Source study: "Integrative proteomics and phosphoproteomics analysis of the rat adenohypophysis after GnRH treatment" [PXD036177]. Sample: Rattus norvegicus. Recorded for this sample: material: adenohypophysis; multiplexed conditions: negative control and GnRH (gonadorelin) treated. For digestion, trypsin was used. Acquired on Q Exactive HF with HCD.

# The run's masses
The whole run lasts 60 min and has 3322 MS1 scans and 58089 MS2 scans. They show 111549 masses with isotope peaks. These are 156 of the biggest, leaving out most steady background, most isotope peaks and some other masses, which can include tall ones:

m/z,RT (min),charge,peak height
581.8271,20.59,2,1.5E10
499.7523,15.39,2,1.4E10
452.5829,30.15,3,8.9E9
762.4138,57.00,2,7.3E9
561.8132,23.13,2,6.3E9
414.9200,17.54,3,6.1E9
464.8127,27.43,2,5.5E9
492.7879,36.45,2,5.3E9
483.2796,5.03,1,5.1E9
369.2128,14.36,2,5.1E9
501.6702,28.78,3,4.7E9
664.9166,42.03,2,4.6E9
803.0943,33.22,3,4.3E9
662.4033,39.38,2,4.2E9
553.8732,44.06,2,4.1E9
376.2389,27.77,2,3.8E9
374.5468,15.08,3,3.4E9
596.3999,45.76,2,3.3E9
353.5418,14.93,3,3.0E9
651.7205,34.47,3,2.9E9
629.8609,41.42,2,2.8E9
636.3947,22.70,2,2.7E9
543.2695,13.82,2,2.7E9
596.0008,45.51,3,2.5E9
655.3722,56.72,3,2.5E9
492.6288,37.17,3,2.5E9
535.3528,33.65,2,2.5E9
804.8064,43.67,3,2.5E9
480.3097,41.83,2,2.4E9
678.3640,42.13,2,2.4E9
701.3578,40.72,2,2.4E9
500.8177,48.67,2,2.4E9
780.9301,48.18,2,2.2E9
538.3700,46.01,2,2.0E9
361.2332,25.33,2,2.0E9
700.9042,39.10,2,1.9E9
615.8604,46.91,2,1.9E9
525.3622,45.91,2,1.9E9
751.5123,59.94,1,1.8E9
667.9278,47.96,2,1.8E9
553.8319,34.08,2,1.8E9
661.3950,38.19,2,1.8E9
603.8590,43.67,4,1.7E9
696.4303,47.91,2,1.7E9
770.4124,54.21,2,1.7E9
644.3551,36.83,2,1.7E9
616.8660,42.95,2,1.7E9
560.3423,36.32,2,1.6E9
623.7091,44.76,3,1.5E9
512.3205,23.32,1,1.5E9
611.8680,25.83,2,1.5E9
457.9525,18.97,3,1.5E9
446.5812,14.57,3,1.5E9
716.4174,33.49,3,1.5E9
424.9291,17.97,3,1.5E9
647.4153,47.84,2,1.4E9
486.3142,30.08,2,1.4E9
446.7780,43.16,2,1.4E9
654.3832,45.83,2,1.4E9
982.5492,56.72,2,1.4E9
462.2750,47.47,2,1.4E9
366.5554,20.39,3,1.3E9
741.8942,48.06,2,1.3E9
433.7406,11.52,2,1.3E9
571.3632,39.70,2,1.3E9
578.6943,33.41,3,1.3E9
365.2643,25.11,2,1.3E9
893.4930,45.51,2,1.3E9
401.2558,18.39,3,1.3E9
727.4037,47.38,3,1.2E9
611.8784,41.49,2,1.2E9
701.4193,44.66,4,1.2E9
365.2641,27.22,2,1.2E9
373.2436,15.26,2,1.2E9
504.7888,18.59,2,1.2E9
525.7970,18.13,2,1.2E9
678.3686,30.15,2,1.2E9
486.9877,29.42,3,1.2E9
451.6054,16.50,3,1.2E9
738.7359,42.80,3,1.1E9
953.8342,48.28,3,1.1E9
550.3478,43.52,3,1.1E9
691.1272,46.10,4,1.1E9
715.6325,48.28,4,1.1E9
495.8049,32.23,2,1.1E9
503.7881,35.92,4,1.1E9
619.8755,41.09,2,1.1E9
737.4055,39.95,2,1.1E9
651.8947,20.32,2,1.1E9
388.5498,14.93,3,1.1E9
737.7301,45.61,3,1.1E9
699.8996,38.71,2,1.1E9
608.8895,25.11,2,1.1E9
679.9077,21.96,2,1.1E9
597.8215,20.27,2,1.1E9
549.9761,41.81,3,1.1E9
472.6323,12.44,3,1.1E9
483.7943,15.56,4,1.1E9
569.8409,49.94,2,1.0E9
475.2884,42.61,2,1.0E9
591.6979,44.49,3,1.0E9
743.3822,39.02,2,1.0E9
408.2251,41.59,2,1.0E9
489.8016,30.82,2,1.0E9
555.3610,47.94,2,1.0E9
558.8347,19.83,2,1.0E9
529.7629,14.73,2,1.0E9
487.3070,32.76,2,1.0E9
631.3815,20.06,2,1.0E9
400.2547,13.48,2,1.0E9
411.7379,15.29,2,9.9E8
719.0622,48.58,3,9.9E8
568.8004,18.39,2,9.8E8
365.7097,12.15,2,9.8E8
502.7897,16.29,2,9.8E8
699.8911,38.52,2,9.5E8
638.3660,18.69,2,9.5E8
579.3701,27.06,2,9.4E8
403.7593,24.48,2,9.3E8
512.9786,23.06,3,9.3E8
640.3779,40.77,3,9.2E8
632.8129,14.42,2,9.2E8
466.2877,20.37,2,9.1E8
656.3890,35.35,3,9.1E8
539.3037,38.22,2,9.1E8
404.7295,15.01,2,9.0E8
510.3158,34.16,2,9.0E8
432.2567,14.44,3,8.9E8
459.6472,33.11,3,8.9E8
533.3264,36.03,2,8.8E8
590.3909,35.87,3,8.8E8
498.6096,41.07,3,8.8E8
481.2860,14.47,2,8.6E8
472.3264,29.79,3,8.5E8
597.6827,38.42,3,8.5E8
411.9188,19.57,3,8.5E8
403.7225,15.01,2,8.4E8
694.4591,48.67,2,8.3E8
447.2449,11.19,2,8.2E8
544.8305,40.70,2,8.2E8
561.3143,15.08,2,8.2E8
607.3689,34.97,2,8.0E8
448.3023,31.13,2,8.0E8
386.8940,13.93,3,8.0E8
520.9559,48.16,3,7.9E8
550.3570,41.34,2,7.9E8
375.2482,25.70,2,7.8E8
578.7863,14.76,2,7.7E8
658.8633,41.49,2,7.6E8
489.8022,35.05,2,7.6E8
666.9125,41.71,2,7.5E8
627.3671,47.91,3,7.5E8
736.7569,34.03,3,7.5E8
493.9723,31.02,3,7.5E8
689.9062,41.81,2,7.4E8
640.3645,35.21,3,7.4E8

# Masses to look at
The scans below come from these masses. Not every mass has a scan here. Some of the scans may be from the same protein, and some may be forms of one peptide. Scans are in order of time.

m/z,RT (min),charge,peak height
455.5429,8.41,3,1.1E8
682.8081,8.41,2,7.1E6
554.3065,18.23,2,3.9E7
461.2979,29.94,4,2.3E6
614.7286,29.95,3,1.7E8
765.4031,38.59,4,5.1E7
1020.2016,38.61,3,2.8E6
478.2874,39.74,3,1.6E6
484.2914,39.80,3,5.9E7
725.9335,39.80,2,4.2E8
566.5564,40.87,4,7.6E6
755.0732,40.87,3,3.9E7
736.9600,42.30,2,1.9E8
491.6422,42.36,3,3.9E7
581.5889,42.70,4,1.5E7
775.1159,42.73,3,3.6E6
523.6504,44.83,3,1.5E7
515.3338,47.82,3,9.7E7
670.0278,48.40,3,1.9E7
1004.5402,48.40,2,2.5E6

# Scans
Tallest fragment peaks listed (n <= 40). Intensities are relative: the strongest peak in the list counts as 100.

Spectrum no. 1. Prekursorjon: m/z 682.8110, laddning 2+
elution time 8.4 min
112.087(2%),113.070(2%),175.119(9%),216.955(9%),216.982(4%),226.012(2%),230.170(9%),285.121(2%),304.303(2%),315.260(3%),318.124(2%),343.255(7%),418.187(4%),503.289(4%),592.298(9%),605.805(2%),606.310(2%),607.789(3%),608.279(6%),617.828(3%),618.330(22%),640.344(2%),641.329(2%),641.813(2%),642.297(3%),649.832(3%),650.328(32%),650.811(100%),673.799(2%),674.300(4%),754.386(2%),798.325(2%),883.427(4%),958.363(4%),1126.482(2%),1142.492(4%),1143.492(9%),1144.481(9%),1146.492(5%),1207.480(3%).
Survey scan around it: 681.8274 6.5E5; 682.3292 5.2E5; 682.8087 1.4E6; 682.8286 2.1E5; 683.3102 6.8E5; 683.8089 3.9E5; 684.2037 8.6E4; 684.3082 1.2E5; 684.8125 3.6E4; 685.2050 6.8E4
ID: [+229.1629]-LC[+57.0215]HNEM[+15.9949]C[+57.0215]R (90%)
Peak labels: y1 (175.12); b1 (343.26); b2 (503.29); b3 (640.34); b4 (754.39); b5 (883.43); y2-NH3 (318.12); y3-CH4SO (418.19); y7-CH4SO (958.36); a1 (315.26); precursor-CH4SO++ (650.81); precursor-H2O++ (673.80); precursor-NH3++ (674.30); R-NH3 immonium (112.09); whole tag (230.17)

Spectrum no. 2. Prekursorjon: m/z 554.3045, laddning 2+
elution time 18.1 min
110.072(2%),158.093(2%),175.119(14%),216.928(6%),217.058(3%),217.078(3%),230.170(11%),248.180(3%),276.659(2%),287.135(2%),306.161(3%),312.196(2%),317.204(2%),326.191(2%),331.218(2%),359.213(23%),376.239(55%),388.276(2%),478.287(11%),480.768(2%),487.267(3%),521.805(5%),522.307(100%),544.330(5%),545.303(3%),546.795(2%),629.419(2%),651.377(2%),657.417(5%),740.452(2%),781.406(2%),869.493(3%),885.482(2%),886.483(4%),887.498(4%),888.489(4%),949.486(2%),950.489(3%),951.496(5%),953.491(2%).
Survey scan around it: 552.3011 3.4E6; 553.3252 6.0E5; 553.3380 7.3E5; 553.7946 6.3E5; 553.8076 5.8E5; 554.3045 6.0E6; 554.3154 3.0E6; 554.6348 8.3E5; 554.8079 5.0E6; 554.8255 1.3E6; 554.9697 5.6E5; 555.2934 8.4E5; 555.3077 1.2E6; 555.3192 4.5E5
ID: [+229.1629]-SVQLM[+15.9949]ER (90%)
Peak labels: y1 (175.12); b1 (317.20); b3 (544.33); b4 (657.42); y1-NH3 (158.09); y2-NH3 (287.14); b5-CH4SO (740.45); b6-CH4SO (869.49); a2 (388.28); a4 (629.42); precursor-CH4SO++ (522.31); precursor-H2O++ (545.30); whole tag (230.17)

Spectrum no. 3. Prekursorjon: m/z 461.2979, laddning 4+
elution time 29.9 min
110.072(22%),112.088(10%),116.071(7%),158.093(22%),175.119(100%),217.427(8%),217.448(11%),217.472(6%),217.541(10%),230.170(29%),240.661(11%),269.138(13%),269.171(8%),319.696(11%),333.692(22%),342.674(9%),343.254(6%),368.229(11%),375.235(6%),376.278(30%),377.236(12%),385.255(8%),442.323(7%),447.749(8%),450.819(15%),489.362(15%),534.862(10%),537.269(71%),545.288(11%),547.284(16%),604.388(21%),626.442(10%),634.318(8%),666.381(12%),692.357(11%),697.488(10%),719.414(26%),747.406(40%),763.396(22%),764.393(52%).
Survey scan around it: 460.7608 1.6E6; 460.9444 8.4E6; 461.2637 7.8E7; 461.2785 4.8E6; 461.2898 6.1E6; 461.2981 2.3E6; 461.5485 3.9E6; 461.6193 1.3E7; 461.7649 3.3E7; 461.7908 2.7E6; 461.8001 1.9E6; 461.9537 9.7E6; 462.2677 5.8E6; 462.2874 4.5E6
ID: [+229.1629]-VTIK[+229.1629]PAPETAK[+229.1629] (90%)
Peak labels: y1 (376.28); b4++ (450.82); b6++ (534.86); whole tag (230.17)

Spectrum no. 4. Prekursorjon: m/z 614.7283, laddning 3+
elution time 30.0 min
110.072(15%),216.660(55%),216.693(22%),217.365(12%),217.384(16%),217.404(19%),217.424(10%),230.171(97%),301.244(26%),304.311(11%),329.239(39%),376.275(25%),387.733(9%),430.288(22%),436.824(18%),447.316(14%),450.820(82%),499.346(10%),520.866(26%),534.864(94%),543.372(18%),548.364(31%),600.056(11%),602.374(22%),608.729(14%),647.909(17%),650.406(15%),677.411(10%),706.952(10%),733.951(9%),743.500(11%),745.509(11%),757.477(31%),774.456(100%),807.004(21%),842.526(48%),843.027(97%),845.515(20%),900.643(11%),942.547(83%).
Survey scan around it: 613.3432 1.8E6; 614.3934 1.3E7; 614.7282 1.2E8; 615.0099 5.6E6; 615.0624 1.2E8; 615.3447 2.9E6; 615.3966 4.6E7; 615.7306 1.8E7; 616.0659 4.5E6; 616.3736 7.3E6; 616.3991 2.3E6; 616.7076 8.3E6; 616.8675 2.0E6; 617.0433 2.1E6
Same neutral mass as scan 3, at another charge and at about the same time. The peaks in common include that scan's b4++, b6++ and y1.
ID: [+229.1629]-VTIK[+229.1629]PAPETAK[+229.1629] (99%)
Peak labels: y1 (376.28); y2 (447.32); y3 (548.36); y4 (677.41); y5 (774.46); y5++ (387.73); y7 (942.55); y8++ (650.41); y9++ (706.95); y10++ (757.48); b1 (329.24); b2 (430.29); b3 (543.37); b4 (900.64); b4++ (450.82); b5++ (499.35); b6++ (534.86); b8++ (647.91); b10++ (733.95); a1 (301.24); precursor-H2O+++ (608.73); whole tag (230.17)

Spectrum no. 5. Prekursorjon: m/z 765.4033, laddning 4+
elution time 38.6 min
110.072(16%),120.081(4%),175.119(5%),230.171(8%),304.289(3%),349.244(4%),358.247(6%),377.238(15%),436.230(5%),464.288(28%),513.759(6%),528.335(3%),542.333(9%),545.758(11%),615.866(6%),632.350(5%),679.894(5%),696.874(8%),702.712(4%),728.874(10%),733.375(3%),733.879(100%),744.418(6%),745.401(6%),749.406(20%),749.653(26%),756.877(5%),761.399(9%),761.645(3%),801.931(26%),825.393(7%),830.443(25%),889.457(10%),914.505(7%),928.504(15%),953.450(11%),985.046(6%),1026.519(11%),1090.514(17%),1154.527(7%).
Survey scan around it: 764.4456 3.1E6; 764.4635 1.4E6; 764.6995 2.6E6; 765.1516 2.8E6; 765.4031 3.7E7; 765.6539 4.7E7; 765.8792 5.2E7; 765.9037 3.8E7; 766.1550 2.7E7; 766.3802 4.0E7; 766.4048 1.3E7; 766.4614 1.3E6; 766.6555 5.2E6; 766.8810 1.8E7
ID: [+229.1629]-QK[+229.1629]PDGVFQEDGPVIHQEM[+15.9949]IGGFR (99%)
Peak labels: y1 (175.12); y4 (436.23); y7 (825.39); y8 (953.45); y9 (1090.51); y9++ (545.76); y13++ (728.87); b2++ (358.25); b4++ (464.29); b6++ (542.33); b7++ (615.87); b8++ (679.89); b9++ (744.42); b10++ (801.93); b11++ (830.44); b13++ (928.50); b14++ (985.05); b15+++ (702.71); b16+++ (745.40); y6-CH4SO (632.35); y7-CH4SO (761.40); y8-CH4SO (889.46); y9-CH4SO (1026.52); y9-CH4SO++ (513.76); y13-CH4SO++ (696.87); b2-H2O++ (349.24); precursor-CH4SO++++ (749.41); H immonium (110.07); F immonium (120.08); whole tag (230.17); precursor-CH4SO++++ iso1 (749.65)

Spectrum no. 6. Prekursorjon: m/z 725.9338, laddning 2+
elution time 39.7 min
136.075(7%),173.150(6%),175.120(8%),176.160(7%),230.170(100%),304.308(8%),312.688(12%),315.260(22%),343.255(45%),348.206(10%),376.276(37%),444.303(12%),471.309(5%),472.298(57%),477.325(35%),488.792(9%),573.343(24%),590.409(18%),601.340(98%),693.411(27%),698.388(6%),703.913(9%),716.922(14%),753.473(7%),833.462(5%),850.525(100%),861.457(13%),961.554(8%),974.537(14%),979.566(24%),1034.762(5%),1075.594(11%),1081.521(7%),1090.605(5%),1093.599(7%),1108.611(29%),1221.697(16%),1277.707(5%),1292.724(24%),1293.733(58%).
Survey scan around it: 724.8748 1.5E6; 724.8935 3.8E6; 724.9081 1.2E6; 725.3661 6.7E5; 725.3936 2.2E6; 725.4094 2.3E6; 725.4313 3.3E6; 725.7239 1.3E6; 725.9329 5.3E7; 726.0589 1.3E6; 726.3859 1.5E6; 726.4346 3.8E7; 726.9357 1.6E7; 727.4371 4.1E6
ID: [+229.1629]-LEEPYLTK[+229.1629] (99%)
Peak labels: y1 (376.28); y2 (477.33); y3 (590.41); y4 (753.47); y5 (850.53); y6 (979.57); y7 (1108.61); b1 (343.26); b2 (472.30); b3 (601.34); b4 (698.39); b5 (861.46); b6 (974.54); b7 (1075.59); y6-H2O (961.55); y7-H2O (1090.61); a1 (315.26); a2 (444.30); a3 (573.34); a5 (833.46); precursor-H2O++ (716.92); Y immonium (136.08); whole tag (230.17)

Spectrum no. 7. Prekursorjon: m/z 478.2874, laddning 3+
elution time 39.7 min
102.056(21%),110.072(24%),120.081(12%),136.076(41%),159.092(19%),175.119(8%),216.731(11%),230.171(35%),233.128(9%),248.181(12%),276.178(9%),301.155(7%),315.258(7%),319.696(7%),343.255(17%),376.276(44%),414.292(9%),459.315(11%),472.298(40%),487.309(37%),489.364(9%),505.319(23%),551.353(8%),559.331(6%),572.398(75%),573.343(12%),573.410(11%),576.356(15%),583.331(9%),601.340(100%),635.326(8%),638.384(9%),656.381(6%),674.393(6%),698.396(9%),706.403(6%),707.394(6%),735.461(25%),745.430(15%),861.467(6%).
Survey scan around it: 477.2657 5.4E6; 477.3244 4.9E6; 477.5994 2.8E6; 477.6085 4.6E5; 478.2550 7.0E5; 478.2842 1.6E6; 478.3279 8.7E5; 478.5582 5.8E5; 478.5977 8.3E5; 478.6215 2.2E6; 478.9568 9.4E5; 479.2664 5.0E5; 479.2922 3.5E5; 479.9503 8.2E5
Relative to scan 6, the neutral mass is about 18.01 Da lighter. Recurring here: that scan's b1, b2, b3, b4, b5 and y1. Moved by the same mass: that scan's y2 to 459.32, y3 to 572.40, y4 to 735.46.
ID: [+229.1629]-LEEPYLT[-18.0106]K[+229.1629] (90%)
Peak labels: y1 (376.28); y2 (459.32); y3 (572.40); y4 (735.46); b1 (343.26); b2 (472.30); b3 (601.34); b4 (698.40); b5 (861.47); b3-H2O (583.33); a1 (315.26); a3 (573.34); E immonium (102.06); Y immonium (136.08); whole tag (230.17)

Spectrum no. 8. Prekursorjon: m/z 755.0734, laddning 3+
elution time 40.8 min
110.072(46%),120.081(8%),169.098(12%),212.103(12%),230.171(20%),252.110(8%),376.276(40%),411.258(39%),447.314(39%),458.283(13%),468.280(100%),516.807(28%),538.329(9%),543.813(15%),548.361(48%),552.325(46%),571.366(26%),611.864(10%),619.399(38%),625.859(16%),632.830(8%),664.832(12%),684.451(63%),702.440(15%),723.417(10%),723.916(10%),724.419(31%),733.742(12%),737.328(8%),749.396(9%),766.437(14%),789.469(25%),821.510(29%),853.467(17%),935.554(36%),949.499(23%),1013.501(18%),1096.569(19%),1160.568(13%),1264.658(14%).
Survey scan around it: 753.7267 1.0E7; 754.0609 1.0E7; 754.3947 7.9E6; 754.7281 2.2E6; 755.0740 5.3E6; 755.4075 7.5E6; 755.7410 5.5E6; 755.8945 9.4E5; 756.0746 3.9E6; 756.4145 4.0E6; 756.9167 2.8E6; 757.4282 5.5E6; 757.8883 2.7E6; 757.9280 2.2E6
ID: [+229.1629]-VELLHNPAFC[+57.0215]SM[+15.9949]ATAK[+229.1629] (99%)
Peak labels: y1 (376.28); y2 (447.31); y3 (548.36); y4 (619.40); y5 (766.44); y6 (853.47); y7 (1013.50); y8 (1160.57); y10++ (664.83); b2 (458.28); b3 (571.37); b4 (684.45); b5 (821.51); b5++ (411.26); b6 (935.55); b6++ (468.28); b7++ (516.81); b8++ (552.33); b9++ (625.86); b11++ (749.40); y5-CH4SO (702.44); y6-CH4SO (789.47); y7-CH4SO (949.50); y8-CH4SO (1096.57); y10-CH4SO (1264.66); y10-CH4SO++ (632.83); b8-NH3++ (543.81); precursor-CH4SO+++ (733.74); int(PA) (169.10); int(NP) (212.10); int(HN) (252.11); H immonium (110.07); F immonium (120.08); whole tag (230.17)

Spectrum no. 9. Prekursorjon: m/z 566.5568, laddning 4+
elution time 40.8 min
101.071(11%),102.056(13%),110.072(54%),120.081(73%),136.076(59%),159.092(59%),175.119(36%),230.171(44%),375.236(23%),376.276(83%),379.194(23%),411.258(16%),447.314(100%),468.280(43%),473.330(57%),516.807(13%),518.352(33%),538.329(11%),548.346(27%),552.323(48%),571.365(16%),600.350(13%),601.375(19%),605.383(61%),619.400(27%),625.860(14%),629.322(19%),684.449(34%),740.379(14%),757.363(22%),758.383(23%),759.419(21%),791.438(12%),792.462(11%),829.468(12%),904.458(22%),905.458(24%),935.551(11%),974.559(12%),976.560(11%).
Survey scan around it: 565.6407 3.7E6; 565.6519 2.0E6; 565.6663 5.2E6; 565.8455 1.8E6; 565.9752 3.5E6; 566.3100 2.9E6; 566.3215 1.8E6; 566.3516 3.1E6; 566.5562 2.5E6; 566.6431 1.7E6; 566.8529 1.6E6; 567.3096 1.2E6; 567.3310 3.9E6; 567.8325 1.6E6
The same neutral mass as scan 8, in a different charge state and at about the same time. The peaks in common include that scan's b6, b6++, b7++, b8++, b9++, y1, y2 and y4.
ID: [+229.1629]-VELLHNPAFC[+57.0215]SM[+15.9949]ATAK[+229.1629] (98%)
Peak labels: y1 (376.28); y2 (447.31); y4 (619.40); b3 (571.37); b4 (684.45); b5++ (411.26); b6 (935.55); b6++ (468.28); b7++ (516.81); b8++ (552.32); b9++ (625.86); b11-H2O++ (740.38); E immonium (102.06); H immonium (110.07); F immonium (120.08); whole tag (230.17)

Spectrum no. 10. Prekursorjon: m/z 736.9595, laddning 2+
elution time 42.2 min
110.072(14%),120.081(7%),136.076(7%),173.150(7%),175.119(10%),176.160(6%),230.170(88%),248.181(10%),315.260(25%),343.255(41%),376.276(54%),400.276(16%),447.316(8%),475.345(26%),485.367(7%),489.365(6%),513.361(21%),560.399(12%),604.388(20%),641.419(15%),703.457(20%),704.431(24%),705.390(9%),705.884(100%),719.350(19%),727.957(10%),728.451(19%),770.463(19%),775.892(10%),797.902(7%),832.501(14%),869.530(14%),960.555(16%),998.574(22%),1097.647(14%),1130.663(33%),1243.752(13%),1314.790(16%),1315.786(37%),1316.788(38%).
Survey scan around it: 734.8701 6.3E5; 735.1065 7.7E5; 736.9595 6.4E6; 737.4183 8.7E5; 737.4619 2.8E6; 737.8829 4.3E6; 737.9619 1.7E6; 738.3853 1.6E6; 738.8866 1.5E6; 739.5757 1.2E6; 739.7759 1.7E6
ID: [+229.1629]-IGLQEVEVK[+229.1629] (99%)
Peak labels: y1 (376.28); y2 (475.35); y3 (604.39); y4 (703.46); y5 (832.50); y6 (960.56); y8 (1130.66); b1 (343.26); b2 (400.28); b3 (513.36); b4 (641.42); b5 (770.46); b6 (869.53); b7 (998.57); b8 (1097.65); a1 (315.26); a3 (485.37); precursor-H2O++ (727.96); precursor-NH3++ (728.45); whole tag (230.17)

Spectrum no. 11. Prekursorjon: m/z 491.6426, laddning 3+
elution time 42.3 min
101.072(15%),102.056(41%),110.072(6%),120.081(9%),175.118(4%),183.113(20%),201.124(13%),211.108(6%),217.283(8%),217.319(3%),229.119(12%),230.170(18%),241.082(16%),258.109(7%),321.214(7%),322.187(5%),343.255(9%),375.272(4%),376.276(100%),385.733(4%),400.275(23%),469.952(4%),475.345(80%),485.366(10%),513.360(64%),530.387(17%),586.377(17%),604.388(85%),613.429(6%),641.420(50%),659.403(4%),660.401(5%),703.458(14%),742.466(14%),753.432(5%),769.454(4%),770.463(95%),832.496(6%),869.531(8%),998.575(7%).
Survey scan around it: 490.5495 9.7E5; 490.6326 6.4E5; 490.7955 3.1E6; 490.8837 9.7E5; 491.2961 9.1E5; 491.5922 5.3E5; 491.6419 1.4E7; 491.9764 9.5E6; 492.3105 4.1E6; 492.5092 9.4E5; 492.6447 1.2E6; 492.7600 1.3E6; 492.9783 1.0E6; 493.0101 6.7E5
The same neutral mass as scan 10, in a different charge state and at about the same time. Recurring here: that scan's b5, b6, b7, y1, y2, y3, y4 and y5.
ID: [+229.1629]-IGLQEVEVK[+229.1629] (99%)
Peak labels: y1 (376.28); y2 (475.35); y3 (604.39); y4 (703.46); y5 (832.50); b1 (343.26); b2 (400.28); b3 (513.36); b4 (641.42); b5 (770.46); b6 (869.53); b7 (998.58); y3-H2O (586.38); b5-NH3 (753.43); a3 (485.37); a4 (613.43); a5 (742.47); int(EV-CO) (201.12); int(EV-H2O) (211.11); int(EV) (229.12); int(QE) (258.11); Q immonium (101.07); E immonium (102.06); whole tag (230.17)

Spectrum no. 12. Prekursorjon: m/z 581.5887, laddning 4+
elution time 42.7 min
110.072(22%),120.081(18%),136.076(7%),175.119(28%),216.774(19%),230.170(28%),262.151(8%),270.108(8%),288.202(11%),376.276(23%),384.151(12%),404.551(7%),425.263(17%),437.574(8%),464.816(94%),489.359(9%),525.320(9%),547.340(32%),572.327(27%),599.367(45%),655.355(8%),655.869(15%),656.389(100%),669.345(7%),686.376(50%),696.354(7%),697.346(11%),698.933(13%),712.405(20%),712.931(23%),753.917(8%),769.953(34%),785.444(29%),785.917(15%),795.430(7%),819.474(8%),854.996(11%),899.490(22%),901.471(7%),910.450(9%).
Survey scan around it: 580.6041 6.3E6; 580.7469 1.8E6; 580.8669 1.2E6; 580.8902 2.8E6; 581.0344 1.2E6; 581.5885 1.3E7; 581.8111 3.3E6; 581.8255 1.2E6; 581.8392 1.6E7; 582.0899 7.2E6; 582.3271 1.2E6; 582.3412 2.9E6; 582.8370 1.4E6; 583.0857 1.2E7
ID: [+229.1629]-VELK[+229.1629]PGDNLNVNFHLR (99%)
Peak labels: y1 (175.12); y2 (288.20); y3 (425.26); y4 (572.33); y5 (686.38); y6 (785.44); y7 (899.49); b4++ (464.82); b7++ (599.37); b8++ (656.39); b9++ (712.93); b10++ (769.95); y5-NH3 (669.35); int(PGD) (270.11); int(PGDN) (384.15); H immonium (110.07); F immonium (120.08); whole tag (230.17)

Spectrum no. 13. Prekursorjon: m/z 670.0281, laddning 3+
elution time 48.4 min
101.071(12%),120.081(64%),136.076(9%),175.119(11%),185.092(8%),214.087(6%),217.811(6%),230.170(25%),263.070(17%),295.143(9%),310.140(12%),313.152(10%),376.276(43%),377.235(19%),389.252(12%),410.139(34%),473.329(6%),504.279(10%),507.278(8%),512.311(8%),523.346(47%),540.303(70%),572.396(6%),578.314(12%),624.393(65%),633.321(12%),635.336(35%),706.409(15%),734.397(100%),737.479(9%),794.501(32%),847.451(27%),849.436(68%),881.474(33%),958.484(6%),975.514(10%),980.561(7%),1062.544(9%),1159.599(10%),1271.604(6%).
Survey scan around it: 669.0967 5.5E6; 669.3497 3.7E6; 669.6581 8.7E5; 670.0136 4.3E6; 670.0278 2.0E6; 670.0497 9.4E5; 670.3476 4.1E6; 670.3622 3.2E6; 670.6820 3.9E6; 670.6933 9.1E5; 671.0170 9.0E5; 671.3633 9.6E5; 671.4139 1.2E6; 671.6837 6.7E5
ID: [+229.1629]-NYAGVFM[+15.9949]DAGLTFK[+229.1629] (99%)
Peak labels: y1 (376.28); y2 (523.35); y3 (624.39); y4 (737.48); y5 (794.50); y7 (980.56); b2 (507.28); b3 (578.31); b4 (635.34); b6 (881.47); b10 (1271.60); int(M[+15.9949]D) (263.07); int(FM[+15.9949]D) (410.14); F immonium (120.08); Y immonium (136.08); whole tag (230.17)

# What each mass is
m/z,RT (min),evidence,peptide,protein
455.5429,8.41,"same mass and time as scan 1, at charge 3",[+229.1629]-LC[+57.0215]HNEM[+15.9949]C[+57.0215]R,C3
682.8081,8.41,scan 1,[+229.1629]-LC[+57.0215]HNEM[+15.9949]C[+57.0215]R,C3
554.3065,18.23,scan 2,[+229.1629]-SVQLM[+15.9949]ER,C3
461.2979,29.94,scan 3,[+229.1629]-VTIK[+229.1629]PAPETAK[+229.1629],C3
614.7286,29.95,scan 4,[+229.1629]-VTIK[+229.1629]PAPETAK[+229.1629],C3
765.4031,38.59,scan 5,[+229.1629]-QK[+229.1629]PDGVFQEDGPVIHQEM[+15.9949]IGGFR,C3
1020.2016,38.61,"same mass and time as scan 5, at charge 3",[+229.1629]-QK[+229.1629]PDGVFQEDGPVIHQEM[+15.9949]IGGFR,C3
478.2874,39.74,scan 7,[+229.1629]-LEEPYLT[-18.0106]K[+229.1629],C3
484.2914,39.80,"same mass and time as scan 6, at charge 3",[+229.1629]-LEEPYLTK[+229.1629],C3
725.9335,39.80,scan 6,[+229.1629]-LEEPYLTK[+229.1629],C3
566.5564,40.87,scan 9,[+229.1629]-VELLHNPAFC[+57.0215]SM[+15.9949]ATAK[+229.1629],C3
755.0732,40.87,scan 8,[+229.1629]-VELLHNPAFC[+57.0215]SM[+15.9949]ATAK[+229.1629],C3
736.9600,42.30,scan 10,[+229.1629]-IGLQEVEVK[+229.1629],C3
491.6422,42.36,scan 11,[+229.1629]-IGLQEVEVK[+229.1629],C3
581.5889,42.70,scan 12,[+229.1629]-VELK[+229.1629]PGDNLNVNFHLR,C3
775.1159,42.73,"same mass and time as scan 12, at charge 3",[+229.1629]-VELK[+229.1629]PGDNLNVNFHLR,C3
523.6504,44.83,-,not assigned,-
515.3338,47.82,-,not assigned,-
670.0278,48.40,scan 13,[+229.1629]-NYAGVFM[+15.9949]DAGLTFK[+229.1629],C3
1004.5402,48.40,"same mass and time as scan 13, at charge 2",[+229.1629]-NYAGVFM[+15.9949]DAGLTFK[+229.1629],C3

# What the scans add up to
- Scans 1, 2, 3, 4, 5, 6, 7, 8, 9, 10, 11, 12 and 13: 9 peptides of Complement C3 (C3, P01026). These scans cover residues 462-477, 633-646, 671-677, 864-879, 905-913, 1112-1134, 1202-1209, 1365-1375 and 1505-1512 of its 1663 residues.